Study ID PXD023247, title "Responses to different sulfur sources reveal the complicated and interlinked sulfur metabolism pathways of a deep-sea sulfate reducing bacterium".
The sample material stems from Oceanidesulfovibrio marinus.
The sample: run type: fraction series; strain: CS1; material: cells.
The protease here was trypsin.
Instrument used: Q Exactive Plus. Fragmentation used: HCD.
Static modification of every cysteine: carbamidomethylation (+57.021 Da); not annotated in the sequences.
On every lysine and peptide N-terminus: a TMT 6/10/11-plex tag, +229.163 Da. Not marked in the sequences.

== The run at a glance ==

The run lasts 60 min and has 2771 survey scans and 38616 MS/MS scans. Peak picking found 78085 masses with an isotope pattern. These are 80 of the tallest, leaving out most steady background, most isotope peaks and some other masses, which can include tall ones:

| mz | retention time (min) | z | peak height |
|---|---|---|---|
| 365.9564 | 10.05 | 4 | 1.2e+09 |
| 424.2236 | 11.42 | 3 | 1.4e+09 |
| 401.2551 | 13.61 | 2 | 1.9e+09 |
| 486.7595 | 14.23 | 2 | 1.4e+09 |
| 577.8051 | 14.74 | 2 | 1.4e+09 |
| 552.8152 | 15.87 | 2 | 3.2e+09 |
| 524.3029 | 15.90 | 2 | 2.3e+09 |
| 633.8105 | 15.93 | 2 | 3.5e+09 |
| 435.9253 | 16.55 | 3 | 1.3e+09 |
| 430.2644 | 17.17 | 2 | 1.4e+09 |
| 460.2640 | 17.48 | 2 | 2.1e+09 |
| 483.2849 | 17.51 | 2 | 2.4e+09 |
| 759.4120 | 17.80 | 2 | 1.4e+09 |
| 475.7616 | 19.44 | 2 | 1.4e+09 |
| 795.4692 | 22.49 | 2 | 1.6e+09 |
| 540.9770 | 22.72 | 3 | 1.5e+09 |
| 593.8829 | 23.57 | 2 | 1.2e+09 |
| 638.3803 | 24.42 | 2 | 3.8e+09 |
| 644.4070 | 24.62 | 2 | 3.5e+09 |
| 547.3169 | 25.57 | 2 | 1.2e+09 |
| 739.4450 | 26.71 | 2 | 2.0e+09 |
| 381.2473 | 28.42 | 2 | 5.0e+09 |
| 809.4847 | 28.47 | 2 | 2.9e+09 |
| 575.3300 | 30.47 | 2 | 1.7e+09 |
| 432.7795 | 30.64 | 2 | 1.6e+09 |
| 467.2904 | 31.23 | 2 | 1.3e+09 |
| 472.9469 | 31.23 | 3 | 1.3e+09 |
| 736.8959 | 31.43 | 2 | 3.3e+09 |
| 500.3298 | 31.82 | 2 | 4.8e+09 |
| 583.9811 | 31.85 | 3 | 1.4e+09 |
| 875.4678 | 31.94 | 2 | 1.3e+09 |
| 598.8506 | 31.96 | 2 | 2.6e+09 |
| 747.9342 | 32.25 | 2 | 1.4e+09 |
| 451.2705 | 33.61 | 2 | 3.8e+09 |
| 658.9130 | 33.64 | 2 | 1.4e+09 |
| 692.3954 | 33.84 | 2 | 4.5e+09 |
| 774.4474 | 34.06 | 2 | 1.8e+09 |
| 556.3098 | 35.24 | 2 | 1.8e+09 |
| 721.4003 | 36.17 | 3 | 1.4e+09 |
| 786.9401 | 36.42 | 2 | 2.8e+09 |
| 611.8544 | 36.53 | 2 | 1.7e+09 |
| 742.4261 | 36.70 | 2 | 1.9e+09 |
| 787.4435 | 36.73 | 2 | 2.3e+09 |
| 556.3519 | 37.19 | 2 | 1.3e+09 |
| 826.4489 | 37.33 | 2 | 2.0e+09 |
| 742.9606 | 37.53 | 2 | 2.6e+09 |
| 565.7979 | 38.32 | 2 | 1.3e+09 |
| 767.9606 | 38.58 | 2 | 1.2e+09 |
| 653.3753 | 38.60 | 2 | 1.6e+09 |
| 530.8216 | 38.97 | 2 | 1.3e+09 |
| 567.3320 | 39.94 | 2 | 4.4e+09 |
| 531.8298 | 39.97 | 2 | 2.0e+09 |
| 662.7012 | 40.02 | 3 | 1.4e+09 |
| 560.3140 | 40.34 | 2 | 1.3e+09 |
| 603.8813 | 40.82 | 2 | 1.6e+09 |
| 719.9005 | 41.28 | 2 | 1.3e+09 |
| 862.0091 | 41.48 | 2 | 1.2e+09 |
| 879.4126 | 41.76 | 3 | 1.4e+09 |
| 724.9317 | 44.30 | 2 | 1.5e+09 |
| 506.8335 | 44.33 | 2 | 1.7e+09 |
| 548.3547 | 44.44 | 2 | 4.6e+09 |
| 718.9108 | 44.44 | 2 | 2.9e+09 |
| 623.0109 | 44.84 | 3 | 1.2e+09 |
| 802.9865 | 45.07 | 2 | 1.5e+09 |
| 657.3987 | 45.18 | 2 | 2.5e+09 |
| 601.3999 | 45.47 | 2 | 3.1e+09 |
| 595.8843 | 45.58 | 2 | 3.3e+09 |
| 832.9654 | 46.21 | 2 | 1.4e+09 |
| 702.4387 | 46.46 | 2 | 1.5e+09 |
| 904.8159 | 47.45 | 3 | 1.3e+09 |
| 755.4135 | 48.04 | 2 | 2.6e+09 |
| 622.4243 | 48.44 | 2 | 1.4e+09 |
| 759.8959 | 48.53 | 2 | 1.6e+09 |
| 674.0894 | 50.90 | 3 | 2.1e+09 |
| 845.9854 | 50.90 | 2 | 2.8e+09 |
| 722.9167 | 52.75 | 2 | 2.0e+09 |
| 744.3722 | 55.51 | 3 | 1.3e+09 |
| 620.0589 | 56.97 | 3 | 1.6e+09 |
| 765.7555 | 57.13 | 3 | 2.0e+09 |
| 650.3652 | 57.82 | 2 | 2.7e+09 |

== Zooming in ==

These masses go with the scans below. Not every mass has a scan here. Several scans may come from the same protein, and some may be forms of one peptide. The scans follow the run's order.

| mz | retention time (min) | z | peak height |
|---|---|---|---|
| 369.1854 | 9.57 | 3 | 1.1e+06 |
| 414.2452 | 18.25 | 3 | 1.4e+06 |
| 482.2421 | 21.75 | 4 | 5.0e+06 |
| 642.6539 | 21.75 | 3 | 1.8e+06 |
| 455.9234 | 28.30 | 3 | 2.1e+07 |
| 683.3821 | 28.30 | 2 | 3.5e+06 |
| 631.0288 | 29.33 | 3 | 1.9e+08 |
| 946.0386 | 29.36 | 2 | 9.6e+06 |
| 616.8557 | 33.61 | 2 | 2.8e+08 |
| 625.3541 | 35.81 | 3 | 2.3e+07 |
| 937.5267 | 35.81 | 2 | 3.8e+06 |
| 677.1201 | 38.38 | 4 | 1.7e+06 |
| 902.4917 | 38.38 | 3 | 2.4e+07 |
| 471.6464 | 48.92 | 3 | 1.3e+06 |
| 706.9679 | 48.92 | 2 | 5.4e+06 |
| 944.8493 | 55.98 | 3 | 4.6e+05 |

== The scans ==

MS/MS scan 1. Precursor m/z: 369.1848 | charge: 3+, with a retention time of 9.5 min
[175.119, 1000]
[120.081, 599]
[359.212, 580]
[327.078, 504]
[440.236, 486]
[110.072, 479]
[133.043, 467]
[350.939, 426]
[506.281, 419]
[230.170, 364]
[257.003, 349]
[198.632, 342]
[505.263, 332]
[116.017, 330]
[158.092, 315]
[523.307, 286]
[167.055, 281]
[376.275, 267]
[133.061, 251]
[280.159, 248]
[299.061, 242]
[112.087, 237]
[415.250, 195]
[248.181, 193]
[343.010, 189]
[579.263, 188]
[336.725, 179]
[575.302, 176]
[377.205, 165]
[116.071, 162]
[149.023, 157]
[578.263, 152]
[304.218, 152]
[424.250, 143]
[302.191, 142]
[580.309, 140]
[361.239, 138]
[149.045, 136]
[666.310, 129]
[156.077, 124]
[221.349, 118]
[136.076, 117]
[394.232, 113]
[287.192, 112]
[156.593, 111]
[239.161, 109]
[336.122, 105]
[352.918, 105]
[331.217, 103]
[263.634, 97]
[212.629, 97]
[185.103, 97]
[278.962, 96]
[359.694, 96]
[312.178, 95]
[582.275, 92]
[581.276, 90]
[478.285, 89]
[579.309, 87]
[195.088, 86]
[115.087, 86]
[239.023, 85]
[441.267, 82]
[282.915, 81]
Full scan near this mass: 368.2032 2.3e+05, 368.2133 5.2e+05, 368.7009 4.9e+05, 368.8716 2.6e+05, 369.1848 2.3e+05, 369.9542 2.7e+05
Fragment matches: {"175.119": "y1", "312.178": "y2", "156.593": "y2++", "185.103": "y3++", "440.236": "y4", "359.212": "b1", "506.281": "b2", "666.310": "b3", "158.092": "y1-NH3", "331.217": "a1", "478.285": "a2", "110.072": "immonium H", "112.087": "immonium R-NH3", "120.081": "immonium F", "133.043": "immonium C(cam)", "230.170": "whole tag"}
Peptide call: EFCAGHR
Probability correct: 0.99
From: Uncharacterized protein (DQK91_15605, A0A6P1ZDG9)

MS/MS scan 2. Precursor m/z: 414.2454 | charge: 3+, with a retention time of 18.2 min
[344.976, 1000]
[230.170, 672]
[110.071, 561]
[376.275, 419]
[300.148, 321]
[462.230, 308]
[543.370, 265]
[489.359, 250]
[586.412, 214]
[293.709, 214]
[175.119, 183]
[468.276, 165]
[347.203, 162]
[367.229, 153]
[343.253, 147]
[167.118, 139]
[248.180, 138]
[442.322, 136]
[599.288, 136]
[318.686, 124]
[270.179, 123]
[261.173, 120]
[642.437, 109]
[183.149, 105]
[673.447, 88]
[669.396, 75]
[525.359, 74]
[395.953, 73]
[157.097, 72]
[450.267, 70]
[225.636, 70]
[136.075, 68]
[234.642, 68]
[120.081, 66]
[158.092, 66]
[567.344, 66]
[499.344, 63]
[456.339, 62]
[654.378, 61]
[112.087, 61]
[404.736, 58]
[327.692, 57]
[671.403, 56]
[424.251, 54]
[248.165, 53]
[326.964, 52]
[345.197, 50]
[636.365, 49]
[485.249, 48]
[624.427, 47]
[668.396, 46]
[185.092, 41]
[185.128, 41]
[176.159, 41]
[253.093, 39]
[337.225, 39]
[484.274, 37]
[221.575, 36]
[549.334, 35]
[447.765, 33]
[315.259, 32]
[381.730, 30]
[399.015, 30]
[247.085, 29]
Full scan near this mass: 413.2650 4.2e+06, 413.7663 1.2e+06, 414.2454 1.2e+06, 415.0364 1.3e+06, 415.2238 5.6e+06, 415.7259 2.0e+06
Fragment matches: {"175.119": "y1", "347.203": "y3", "462.230": "y4", "599.288": "y5", "300.148": "y5++", "343.253": "b1", "442.322": "b2", "543.370": "b3", "642.437": "b4", "447.765": "b6++", "158.092": "y1-NH3", "525.359": "b3-H2O", "624.427": "b4-H2O", "315.259": "a1", "110.071": "immonium H", "112.087": "immonium R-NH3", "230.170": "whole tag"}
Peptide call: LVTVHDATR
Probability correct: 0.99
From: Alpha-ketoacid dehydrogenase subunit beta (E8L03_18795, A0ABX6NJT4)
Likely co-fragmented peptide: HTVSPLK [z=3] - y1 376.275, b2 468.276, y2 489.359, b3 567.344, y3 586.412, b4 654.378, y4 673.447

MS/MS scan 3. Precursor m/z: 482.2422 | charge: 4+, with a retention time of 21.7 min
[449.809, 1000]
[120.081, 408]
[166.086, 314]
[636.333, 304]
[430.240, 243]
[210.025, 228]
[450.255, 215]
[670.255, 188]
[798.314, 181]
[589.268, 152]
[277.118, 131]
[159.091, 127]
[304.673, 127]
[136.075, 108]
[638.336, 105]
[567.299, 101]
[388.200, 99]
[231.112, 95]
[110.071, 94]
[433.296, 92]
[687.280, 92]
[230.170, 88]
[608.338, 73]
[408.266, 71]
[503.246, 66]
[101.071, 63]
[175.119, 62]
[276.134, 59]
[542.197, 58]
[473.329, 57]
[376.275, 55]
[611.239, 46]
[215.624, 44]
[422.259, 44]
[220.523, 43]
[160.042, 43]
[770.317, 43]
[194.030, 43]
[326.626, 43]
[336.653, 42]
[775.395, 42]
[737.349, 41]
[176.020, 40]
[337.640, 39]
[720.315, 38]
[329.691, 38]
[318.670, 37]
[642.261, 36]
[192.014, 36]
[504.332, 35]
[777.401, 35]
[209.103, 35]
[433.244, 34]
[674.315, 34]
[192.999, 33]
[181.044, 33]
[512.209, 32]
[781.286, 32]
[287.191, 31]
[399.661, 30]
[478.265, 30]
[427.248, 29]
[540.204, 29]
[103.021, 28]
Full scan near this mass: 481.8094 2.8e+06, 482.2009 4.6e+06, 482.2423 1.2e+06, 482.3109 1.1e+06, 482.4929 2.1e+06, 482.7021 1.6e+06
Fragment matches: {"175.119": "y1", "430.240": "y4", "215.624": "y4++", "567.299": "y5", "638.336": "y6", "775.395": "y7", "388.200": "y7++", "503.246": "y9++", "589.268": "y11++", "287.191": "b1", "450.255": "b2", "636.333": "b3", "422.259": "a2", "608.338": "a3", "110.071": "immonium H", "136.075": "immonium Y", "159.091": "immonium W", "230.170": "whole tag"}
Peptide call: GYWIGDTEHAHPGTR
Probability correct: 0.99
From: Malto-oligosyltrehalose trehalohydrolase (treZ, A0A6P1ZES5)

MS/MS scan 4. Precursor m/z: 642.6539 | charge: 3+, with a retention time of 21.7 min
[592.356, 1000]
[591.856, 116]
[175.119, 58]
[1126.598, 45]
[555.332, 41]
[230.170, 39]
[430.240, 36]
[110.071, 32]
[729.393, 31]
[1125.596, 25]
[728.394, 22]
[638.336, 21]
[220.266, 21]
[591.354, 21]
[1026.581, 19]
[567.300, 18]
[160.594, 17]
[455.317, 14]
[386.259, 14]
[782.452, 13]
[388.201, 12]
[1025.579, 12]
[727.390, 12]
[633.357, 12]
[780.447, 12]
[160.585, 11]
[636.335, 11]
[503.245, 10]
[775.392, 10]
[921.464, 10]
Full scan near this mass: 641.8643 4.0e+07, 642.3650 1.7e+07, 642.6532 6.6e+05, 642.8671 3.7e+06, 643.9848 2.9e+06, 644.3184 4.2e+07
The same neutral mass as scan 3, in a different charge state and at about the same time. Shared peaks include scan 3's b3, y1, y4, y5, y6, y7, y7++ and y9++.
Fragment matches: {"175.119": "y1", "430.240": "y4", "567.300": "y5", "638.336": "y6", "775.392": "y7", "388.201": "y7++", "503.245": "y9++", "636.335": "b3", "921.464": "b6", "110.071": "immonium H", "230.170": "whole tag"}
Peptide call: GYWIGDTEHAHPGTR
Probability correct: 0.90
From: Malto-oligosyltrehalose trehalohydrolase (treZ, A0A6P1ZES5)

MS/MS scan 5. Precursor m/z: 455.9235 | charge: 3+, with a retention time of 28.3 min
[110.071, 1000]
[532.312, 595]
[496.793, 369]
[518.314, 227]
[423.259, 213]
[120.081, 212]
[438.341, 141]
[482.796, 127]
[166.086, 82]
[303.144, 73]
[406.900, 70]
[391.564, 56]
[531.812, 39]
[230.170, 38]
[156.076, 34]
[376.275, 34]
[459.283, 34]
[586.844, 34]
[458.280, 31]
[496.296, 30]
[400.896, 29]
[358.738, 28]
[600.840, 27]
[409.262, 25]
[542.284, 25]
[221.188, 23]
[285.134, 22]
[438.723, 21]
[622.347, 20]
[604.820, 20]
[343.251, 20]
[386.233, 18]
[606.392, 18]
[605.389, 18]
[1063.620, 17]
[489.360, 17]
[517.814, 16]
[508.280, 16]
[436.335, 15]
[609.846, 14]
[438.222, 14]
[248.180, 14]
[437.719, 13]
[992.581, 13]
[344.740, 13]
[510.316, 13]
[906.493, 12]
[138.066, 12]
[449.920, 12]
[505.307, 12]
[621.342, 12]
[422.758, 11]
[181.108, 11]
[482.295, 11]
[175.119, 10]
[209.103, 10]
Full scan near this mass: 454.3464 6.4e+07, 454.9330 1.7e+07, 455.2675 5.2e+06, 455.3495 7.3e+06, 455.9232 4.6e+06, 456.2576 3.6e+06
Fragment matches: {"166.086": "y1", "303.144": "y2", "358.738": "b2++", "423.259": "b3++", "992.581": "b4", "496.793": "b4++", "1063.620": "b5", "532.312": "b5++", "600.840": "b6++", "285.134": "y2-H2O", "449.920": "precursor-H2O+++", "181.108": "internal AH-CO", "209.103": "internal AH", "110.071": "immonium H", "120.081": "immonium F", "230.170": "whole tag"}
Peptide call: KEEFAHF
Probability correct: 0.90
From: Malto-oligosyltrehalose trehalohydrolase (treZ, A0A6P1ZES5)

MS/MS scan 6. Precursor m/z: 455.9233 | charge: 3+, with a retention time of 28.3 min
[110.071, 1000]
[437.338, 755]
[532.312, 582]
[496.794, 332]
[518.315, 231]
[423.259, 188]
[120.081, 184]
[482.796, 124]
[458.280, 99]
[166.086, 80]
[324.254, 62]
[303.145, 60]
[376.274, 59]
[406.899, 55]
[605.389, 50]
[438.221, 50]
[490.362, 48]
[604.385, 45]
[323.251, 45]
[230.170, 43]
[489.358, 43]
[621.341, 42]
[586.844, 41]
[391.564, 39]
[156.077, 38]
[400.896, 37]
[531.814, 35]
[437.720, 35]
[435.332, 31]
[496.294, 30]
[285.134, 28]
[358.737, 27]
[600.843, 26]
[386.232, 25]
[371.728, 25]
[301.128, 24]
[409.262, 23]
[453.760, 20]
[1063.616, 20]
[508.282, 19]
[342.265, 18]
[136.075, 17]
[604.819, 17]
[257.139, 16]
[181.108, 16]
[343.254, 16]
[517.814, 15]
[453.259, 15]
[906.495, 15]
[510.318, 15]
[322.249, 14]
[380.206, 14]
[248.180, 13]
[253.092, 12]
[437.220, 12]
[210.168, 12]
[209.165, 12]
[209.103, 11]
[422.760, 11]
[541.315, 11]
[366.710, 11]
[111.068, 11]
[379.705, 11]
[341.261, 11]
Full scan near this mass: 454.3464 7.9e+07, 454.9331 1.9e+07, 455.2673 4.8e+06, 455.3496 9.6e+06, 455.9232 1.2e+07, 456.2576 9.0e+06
The same precursor as scan 5 and at about the same time. Shared peaks include that scan's b2++, b3++, b4++, b5, b5++, b6++, y1 and y2.
Fragment matches: {"166.086": "y1", "303.145": "y2", "358.737": "b2++", "423.259": "b3++", "496.794": "b4++", "1063.616": "b5", "532.312": "b5++", "600.843": "b6++", "285.134": "y2-H2O", "181.108": "internal AH-CO", "209.103": "internal AH", "110.071": "immonium H", "120.081": "immonium F", "230.170": "whole tag"}
Peptide call: KEEFAHF
Probability correct: 0.90
From: Malto-oligosyltrehalose trehalohydrolase (treZ, A0A6P1ZES5)

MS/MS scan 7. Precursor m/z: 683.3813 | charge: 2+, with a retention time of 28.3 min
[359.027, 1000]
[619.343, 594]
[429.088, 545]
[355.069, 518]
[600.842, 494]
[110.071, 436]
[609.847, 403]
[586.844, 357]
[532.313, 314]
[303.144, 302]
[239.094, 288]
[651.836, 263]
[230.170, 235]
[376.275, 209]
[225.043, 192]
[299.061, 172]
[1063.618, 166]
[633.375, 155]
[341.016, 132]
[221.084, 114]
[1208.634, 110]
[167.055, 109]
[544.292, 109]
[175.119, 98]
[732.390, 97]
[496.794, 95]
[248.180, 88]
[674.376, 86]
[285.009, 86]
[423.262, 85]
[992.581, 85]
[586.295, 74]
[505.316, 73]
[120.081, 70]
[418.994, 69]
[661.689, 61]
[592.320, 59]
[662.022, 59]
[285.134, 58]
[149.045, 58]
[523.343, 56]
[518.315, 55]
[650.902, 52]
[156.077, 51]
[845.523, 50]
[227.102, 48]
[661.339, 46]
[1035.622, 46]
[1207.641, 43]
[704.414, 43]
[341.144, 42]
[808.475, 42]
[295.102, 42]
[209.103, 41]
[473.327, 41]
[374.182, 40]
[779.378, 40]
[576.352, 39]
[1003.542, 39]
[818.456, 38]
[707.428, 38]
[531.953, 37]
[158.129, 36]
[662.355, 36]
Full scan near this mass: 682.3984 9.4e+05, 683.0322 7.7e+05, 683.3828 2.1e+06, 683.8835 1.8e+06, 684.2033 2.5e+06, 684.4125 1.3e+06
Same neutral mass as scan 6, in a different charge state and at about the same time. Shared peaks include scan 6's b4++, b5, b5++, b6++ and y2.
Fragment matches: {"303.144": "y2", "374.182": "y3", "992.581": "b4", "496.794": "b4++", "1063.618": "b5", "532.313": "b5++", "600.842": "b6++", "285.134": "y2-H2O", "1035.622": "a5", "674.376": "precursor-H2O++", "110.071": "immonium H", "120.081": "immonium F", "230.170": "whole tag"}
Peptide call: KEEFAHF
Probability correct: 0.90
From: Malto-oligosyltrehalose trehalohydrolase (treZ, A0A6P1ZES5)

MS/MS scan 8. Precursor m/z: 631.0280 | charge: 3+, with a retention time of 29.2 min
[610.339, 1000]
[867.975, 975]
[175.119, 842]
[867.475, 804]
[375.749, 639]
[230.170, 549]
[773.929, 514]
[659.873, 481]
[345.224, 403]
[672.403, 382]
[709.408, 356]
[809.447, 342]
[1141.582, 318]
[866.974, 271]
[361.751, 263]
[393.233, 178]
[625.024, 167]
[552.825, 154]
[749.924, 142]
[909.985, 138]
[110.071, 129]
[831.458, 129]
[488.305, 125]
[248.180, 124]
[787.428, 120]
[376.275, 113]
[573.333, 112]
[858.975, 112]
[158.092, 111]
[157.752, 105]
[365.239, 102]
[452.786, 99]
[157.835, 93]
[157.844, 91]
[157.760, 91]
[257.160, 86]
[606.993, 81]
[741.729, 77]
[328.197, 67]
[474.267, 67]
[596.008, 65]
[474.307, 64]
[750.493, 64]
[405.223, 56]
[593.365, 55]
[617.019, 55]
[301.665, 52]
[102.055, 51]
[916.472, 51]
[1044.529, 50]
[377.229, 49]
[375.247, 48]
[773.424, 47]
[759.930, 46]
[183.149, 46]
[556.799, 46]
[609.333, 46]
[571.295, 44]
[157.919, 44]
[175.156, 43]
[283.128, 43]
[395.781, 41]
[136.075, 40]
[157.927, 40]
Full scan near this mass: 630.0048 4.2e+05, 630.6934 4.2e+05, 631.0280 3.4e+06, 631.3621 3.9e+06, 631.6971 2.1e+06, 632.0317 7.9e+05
Fragment matches: {"175.119": "y1", "345.224": "y3", "474.267": "y4", "573.333": "y5", "672.403": "y6", "787.428": "y7", "916.472": "y8", "1044.529": "y10", "1141.582": "y11", "571.295": "y11++", "749.924": "y12++", "393.233": "b1", "750.493": "b2", "375.749": "b2++", "452.786": "b4++", "488.305": "b5++", "552.825": "b6++", "610.339": "b7++", "659.873": "b8++", "709.408": "b9++", "773.929": "b10++", "809.447": "b11++", "858.975": "b12++", "158.092": "y1-NH3", "257.160": "y2-NH3", "328.197": "y3-NH3", "365.239": "a1", "625.024": "precursor-H2O+++", "102.055": "immonium E", "136.075": "immonium Y", "230.170": "whole tag"}
Peptide call: YKPGAEDVVEAVR
Probability correct: 0.99
From: Alpha-ketoacid dehydrogenase subunit beta (E8L03_18795, A0ABX6NJT4)

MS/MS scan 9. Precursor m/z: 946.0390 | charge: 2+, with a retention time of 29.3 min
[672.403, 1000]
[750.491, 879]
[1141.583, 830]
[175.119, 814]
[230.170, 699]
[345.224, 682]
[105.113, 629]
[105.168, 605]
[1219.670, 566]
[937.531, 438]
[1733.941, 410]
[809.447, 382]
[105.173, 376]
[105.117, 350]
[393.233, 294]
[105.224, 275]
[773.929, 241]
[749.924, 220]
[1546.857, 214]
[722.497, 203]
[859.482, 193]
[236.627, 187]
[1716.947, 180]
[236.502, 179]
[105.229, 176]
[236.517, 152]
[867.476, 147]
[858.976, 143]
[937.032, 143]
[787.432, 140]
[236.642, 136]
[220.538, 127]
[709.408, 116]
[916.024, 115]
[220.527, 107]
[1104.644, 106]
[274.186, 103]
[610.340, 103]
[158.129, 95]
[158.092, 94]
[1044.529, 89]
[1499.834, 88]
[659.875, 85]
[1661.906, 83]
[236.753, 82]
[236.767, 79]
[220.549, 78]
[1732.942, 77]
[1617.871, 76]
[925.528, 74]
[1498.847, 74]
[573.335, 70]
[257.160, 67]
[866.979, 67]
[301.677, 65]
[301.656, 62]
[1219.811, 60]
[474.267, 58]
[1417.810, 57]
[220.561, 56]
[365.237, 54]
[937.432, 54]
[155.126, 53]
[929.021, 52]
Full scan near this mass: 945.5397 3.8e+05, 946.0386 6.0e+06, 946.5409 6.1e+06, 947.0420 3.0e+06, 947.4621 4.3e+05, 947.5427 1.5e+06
Same neutral mass as scan 8, at another charge and at about the same time. Shared peaks include scan 8's y3, y4, y5, y6, y7, y10, y11 and y12++.
Fragment matches: {"175.119": "y1", "274.186": "y2", "345.224": "y3", "474.267": "y4", "573.335": "y5", "672.403": "y6", "787.432": "y7", "1044.529": "y10", "1141.583": "y11", "1498.847": "y12", "749.924": "y12++", "393.233": "b1", "750.491": "b2", "1104.644": "b6", "1219.670": "b7", "610.340": "b7++", "659.875": "b8++", "1417.810": "b9", "709.408": "b9++", "1546.857": "b10", "773.929": "b10++", "809.447": "b11++", "1716.947": "b12", "858.976": "b12++", "158.092": "y1-NH3", "257.160": "y2-NH3", "365.237": "a1", "722.497": "a2", "937.032": "precursor-H2O++", "937.531": "precursor-NH3++", "230.170": "whole tag", "859.482": "b12++ M+1"}
Peptide call: YKPGAEDVVEAVR
Probability correct: 0.99
From: Alpha-ketoacid dehydrogenase subunit beta (E8L03_18795, A0ABX6NJT4)

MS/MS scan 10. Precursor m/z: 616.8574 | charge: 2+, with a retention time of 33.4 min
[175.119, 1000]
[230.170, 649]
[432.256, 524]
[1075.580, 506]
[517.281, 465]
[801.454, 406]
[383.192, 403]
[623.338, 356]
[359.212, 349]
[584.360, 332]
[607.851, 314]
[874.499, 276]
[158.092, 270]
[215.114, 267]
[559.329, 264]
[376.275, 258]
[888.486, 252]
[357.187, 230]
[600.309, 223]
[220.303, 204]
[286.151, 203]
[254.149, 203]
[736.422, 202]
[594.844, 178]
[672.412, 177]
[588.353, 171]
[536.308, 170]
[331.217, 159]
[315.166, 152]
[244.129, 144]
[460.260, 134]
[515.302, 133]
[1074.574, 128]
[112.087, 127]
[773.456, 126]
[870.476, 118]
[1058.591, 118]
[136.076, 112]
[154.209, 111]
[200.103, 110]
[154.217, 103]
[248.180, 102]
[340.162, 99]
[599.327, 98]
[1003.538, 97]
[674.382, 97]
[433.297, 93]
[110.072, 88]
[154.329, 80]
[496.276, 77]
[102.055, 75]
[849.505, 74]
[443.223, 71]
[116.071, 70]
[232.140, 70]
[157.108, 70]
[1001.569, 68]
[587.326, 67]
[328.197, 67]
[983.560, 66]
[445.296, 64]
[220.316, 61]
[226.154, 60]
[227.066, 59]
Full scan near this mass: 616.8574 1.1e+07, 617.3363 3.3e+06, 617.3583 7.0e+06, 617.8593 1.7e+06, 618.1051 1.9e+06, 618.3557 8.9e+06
Fragment matches: {"175.119": "y1", "232.140": "y2", "432.256": "y4", "674.382": "y6", "773.456": "y7", "874.499": "y8", "359.212": "b1", "460.260": "b2", "559.329": "b3", "672.412": "b4", "801.454": "b5", "888.486": "b6", "1001.569": "b7", "1058.591": "b8", "157.108": "y1-H2O", "158.092": "y1-NH3", "215.114": "y2-NH3", "328.197": "y3-NH3", "870.476": "b6-H2O", "983.560": "b7-H2O", "331.217": "a1", "607.851": "precursor-H2O++", "102.055": "immonium E", "112.087": "immonium R-NH3", "230.170": "whole tag"}
Peptide call: ETVLESLGR
Probability correct: 0.99
From: Alpha-ketoacid dehydrogenase subunit beta (E8L03_18795, A0ABX6NJT4)

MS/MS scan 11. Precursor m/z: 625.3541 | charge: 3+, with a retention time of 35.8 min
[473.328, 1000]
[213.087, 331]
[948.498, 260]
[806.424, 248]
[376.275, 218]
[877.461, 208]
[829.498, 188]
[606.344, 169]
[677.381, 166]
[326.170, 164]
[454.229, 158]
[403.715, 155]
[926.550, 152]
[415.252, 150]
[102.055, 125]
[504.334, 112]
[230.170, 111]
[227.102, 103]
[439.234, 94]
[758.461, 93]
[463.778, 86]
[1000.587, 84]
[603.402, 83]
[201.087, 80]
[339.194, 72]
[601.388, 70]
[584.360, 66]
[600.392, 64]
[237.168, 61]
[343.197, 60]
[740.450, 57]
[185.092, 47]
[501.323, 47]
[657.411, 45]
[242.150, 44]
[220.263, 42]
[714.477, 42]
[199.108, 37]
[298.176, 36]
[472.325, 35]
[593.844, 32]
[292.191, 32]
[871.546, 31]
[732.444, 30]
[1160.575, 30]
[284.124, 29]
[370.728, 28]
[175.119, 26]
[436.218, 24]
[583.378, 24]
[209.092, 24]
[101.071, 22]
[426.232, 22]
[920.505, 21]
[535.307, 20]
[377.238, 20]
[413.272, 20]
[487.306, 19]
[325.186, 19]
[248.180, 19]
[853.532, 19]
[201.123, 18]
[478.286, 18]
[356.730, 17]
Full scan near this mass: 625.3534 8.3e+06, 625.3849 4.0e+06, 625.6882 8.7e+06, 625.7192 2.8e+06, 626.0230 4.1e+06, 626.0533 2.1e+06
Fragment matches: {"376.275": "y1", "473.328": "y2", "237.168": "y2++", "601.388": "y3", "714.477": "y4", "829.498": "y5", "415.252": "y5++", "926.550": "y6", "463.778": "y6++", "377.238": "b1", "478.286": "b2", "535.307": "b3", "606.344": "b4", "677.381": "b5", "806.424": "b6", "877.461": "b7", "948.498": "b8", "1160.575": "b10", "583.378": "y3-H2O", "584.360": "y3-NH3", "920.505": "a8", "185.092": "internal PD-CO", "201.087": "internal AE", "213.087": "internal PD", "242.150": "internal LQ", "284.124": "internal APD", "326.170": "internal PDL", "454.229": "internal PDLQ", "101.071": "immonium Q", "102.055": "immonium E", "230.170": "whole tag"}
Peptide call: FTGAAEAAPDLQPK
Probability correct: 0.99
From: Malto-oligosyltrehalose trehalohydrolase (treZ, A0A6P1ZES5)

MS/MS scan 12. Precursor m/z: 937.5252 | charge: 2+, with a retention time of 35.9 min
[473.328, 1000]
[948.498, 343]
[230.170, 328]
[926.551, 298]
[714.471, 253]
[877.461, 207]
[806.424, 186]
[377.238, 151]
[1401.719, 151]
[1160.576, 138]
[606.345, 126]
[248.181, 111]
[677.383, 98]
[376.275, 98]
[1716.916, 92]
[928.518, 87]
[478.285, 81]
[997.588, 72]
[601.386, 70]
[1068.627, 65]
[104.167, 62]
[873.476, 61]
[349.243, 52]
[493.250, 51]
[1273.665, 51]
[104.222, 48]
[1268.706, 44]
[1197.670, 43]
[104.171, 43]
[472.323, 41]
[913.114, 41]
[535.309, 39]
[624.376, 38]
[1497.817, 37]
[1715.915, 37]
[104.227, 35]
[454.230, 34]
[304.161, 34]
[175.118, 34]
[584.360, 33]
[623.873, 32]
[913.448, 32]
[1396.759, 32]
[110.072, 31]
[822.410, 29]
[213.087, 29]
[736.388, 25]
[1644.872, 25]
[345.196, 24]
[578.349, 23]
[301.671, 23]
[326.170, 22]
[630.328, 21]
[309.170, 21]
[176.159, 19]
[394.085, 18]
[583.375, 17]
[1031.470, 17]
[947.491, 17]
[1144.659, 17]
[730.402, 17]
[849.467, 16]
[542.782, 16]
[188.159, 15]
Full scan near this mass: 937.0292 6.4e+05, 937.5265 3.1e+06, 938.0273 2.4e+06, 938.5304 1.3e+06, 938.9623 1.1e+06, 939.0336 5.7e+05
The same neutral mass as scan 11, in a different charge state and at about the same time. Shared peaks include that scan's b7, b8, b10, y1, y2, y3, y4 and y6.
Fragment matches: {"376.275": "y1", "473.328": "y2", "601.386": "y3", "714.471": "y4", "926.551": "y6", "997.588": "y7", "1068.627": "y8", "1197.670": "y9", "1268.706": "y10", "1396.759": "y12", "1497.817": "y13", "377.238": "b1", "478.285": "b2", "535.309": "b3", "606.345": "b4", "677.383": "b5", "806.424": "b6", "877.461": "b7", "948.498": "b8", "1160.576": "b10", "1273.665": "b11", "1401.719": "b12", "583.375": "y3-H2O", "584.360": "y3-NH3", "349.243": "a1", "578.349": "a4", "849.467": "a7", "928.518": "precursor-H2O++", "213.087": "internal PD", "326.170": "internal PDL", "454.230": "internal PDLQ", "230.170": "whole tag"}
Peptide call: FTGAAEAAPDLQPK
Probability correct: 0.99
From: Malto-oligosyltrehalose trehalohydrolase (treZ, A0A6P1ZES5)

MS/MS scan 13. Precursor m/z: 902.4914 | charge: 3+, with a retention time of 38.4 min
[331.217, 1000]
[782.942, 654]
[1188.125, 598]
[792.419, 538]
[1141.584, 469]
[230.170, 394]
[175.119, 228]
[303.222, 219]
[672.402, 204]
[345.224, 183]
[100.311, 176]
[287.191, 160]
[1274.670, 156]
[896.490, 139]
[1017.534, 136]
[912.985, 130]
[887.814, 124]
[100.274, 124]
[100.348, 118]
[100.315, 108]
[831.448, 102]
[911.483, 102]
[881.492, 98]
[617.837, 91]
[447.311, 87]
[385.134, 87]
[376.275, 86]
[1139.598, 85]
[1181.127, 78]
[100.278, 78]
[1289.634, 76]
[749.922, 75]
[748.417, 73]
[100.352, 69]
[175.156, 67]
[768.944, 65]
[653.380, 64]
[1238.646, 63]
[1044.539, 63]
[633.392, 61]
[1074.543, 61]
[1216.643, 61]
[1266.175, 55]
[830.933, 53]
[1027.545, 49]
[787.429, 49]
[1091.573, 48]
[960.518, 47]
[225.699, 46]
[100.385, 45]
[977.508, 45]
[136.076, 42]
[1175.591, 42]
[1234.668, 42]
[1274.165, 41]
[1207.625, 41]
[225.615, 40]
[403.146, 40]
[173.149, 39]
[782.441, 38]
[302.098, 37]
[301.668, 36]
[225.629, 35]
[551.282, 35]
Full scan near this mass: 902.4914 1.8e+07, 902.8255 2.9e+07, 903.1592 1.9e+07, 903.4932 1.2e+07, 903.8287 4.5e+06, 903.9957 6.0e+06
Compared with scan 9, this peptide measures about 814.39 Da heavier. Shared peaks include scan 9's y1, y3, y6, y7, y11 and y12++. Moved by the same mass, divided by the ion's charge: that scan's b1 to 1207.625 (b8 here), b7++ to 1017.534 (b14++ here), b10++ to 1181.127 (b17++ here), b11++ to 1216.643 (b18++ here), b12++ to 1266.175 (b19++ here).
Fragment matches: {"175.119": "y1", "345.224": "y3", "672.402": "y6", "787.429": "y7", "1141.584": "y11", "749.922": "y12++", "831.448": "y13++", "912.985": "y14++", "977.508": "y15++", "1139.598": "y18++", "1188.125": "y19++", "792.419": "y19+++", "331.217": "b1", "653.380": "b4", "881.492": "b6", "1207.625": "b8", "782.942": "b9++", "1017.534": "b14++", "1181.127": "b17++", "1216.643": "b18++", "1266.175": "b19++", "303.222": "a1", "896.490": "precursor-H2O+++", "551.282": "internal PPQVE", "136.076": "immonium Y", "230.170": "whole tag"}
Peptide call: TPPQVEYYKPGAEDVVEAVR
Probability correct: 0.99
From: Alpha-ketoacid dehydrogenase subunit beta (E8L03_18795, A0ABX6NJT4)

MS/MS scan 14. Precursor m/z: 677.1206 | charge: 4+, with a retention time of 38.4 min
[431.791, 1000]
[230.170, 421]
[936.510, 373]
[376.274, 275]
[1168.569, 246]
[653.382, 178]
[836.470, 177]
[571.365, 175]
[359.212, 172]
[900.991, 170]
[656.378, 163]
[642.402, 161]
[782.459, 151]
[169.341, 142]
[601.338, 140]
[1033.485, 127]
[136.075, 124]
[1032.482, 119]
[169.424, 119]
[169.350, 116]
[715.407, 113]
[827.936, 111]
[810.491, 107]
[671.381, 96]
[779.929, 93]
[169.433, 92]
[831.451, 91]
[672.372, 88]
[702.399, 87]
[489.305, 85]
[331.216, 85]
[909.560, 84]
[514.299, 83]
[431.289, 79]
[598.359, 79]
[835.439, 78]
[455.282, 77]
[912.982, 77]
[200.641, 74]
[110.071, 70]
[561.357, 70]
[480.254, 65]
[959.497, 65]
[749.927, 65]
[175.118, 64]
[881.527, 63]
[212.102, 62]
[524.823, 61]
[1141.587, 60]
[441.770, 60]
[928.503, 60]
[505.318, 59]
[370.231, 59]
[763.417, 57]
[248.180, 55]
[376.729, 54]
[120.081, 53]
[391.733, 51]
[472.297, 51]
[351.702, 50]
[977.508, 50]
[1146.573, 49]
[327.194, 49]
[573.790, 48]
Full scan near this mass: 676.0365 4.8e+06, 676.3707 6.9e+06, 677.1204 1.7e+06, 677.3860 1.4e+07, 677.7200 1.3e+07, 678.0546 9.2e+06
Same neutral mass as scan 13, at another charge and at about the same time. Shared peaks include scan 13's b1, b4, y1, y11, y12++, y13++, y14++ and y15++.
Fragment matches: {"175.118": "y1", "1141.587": "y11", "749.927": "y12++", "831.451": "y13++", "912.982": "y14++", "977.508": "y15++", "331.216": "b1", "653.382": "b4", "136.075": "immonium Y", "230.170": "whole tag"}
Peptide call: TPPQVEYYKPGAEDVVEAVR
Probability correct: 0.90
From: Alpha-ketoacid dehydrogenase subunit beta (E8L03_18795, A0ABX6NJT4)

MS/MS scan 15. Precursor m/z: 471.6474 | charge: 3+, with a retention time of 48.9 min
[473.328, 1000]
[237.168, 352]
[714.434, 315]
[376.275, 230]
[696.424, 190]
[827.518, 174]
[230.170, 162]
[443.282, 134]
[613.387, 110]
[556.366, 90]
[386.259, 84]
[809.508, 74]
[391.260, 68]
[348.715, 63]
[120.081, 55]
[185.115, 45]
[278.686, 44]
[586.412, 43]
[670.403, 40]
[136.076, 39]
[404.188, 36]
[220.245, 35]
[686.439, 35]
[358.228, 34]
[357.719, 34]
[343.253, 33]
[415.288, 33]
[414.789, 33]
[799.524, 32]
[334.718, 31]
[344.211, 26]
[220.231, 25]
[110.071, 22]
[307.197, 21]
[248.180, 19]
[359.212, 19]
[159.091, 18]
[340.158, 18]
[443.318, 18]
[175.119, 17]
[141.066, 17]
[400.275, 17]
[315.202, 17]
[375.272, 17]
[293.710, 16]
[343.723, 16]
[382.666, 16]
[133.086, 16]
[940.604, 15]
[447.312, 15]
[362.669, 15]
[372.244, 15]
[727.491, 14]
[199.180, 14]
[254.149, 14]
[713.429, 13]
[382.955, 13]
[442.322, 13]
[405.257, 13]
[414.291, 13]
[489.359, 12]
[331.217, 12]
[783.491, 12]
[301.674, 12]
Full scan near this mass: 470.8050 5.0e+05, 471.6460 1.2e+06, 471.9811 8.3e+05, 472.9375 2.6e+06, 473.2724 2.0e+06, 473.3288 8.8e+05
Fragment matches: {"376.275": "y1", "473.328": "y2", "237.168": "y2++", "586.412": "y3", "293.710": "y3++", "344.211": "b1", "443.282": "b2", "556.366": "b3", "613.387": "b4", "714.434": "b5", "827.518": "b6", "940.604": "b7", "696.424": "b5-H2O", "809.508": "b6-H2O", "415.288": "a2", "686.439": "a5", "799.524": "a6", "230.170": "whole tag"}
Peptide call: NVLGTLLPK
Probability correct: 0.99
From: NAD(P)/FAD-dependent oxidoreductase (E8L03_11125, A0ABX6NGP9)

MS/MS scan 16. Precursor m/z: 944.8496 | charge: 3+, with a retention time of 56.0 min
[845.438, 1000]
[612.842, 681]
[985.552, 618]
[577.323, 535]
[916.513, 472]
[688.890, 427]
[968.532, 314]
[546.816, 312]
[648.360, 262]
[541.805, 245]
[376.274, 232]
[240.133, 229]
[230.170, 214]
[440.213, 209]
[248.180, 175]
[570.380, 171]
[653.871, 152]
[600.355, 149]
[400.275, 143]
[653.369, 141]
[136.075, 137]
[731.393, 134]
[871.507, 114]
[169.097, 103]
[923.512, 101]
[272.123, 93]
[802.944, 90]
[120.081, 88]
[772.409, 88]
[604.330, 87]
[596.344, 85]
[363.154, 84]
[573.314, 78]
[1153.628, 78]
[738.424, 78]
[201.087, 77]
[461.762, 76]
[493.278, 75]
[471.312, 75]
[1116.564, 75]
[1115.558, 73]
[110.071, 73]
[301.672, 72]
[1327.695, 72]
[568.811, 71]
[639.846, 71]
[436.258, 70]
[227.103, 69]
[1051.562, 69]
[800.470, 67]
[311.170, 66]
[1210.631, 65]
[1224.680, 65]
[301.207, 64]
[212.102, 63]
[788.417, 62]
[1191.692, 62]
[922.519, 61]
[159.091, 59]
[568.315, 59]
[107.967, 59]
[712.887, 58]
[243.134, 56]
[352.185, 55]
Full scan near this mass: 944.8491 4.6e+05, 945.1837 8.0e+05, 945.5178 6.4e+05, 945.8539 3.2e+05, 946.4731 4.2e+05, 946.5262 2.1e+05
Fragment matches: {"573.314": "y5", "772.409": "y7", "968.532": "y9", "1115.558": "y10", "922.519": "b6", "461.762": "b6++", "546.816": "b8++", "1191.692": "b9", "596.344": "b9++", "653.369": "b10++", "688.890": "b11++", "738.424": "b12++", "802.944": "b13++", "1051.562": "y10-CH4SO", "577.323": "b3-H2O", "923.512": "precursor-CH4SO+++", "110.071": "immonium H", "120.081": "immonium F", "230.170": "whole tag", "653.871": "b10++ M+1", "1116.564": "y10 M+1"}
Peptide call: LDHLVDLGVNAVEIM[Oxidation]PVAQFPGPR
Probability correct: 0.90
From: Malto-oligosyltrehalose trehalohydrolase (treZ, A0A6P1ZES5)

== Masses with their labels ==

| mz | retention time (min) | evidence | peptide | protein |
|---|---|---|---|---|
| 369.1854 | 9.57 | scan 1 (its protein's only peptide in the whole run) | EFCAGHR | Uncharacterized protein (A0A6P1ZDG9) (rests on one peptide) |
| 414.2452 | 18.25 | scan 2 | LVTVHDATR | Alpha-ketoacid dehydrogenase subunit beta (A0ABX6NJT4) |
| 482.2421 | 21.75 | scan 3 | GYWIGDTEHAHPGTR | treZ |
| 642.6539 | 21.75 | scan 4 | GYWIGDTEHAHPGTR | treZ |
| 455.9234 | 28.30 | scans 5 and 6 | KEEFAHF | treZ |
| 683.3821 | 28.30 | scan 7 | KEEFAHF | treZ |
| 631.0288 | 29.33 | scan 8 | YKPGAEDVVEAVR | Alpha-ketoacid dehydrogenase subunit beta (A0ABX6NJT4) |
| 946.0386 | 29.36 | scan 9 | YKPGAEDVVEAVR | Alpha-ketoacid dehydrogenase subunit beta (A0ABX6NJT4) |
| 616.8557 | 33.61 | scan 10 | ETVLESLGR | Alpha-ketoacid dehydrogenase subunit beta (A0ABX6NJT4) |
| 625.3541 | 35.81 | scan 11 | FTGAAEAAPDLQPK | treZ |
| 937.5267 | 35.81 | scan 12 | FTGAAEAAPDLQPK | treZ |
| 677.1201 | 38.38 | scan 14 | TPPQVEYYKPGAEDVVEAVR | Alpha-ketoacid dehydrogenase subunit beta (A0ABX6NJT4) |
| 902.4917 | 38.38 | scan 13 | TPPQVEYYKPGAEDVVEAVR | Alpha-ketoacid dehydrogenase subunit beta (A0ABX6NJT4) |
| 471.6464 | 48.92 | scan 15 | NVLGTLLPK | NAD(P)/FAD-dependent oxidoreductase (A0ABX6NGP9) |
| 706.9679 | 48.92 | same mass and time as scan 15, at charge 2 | NVLGTLLPK | NAD(P)/FAD-dependent oxidoreductase (A0ABX6NGP9) |
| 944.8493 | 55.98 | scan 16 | LDHLVDLGVNAVEIM[Oxidation]PVAQFPGPR | treZ |

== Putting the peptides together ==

- Scans 2, 8, 9, 10, 13 and 14: 4 peptides of Alpha-ketoacid dehydrogenase subunit beta (E8L03_18795, A0ABX6NJT4). These scans cover residues 245-253, 257-265 and 302-321 of its 324 residues.
- Scans 3, 4, 5, 6, 7, 11, 12 and 16: 4 peptides of Malto-oligosyltrehalose trehalohydrolase (treZ, A0A6P1ZES5). These scans cover residues 48-62, 139-162, 465-471 and 580-593 of its 604 residues.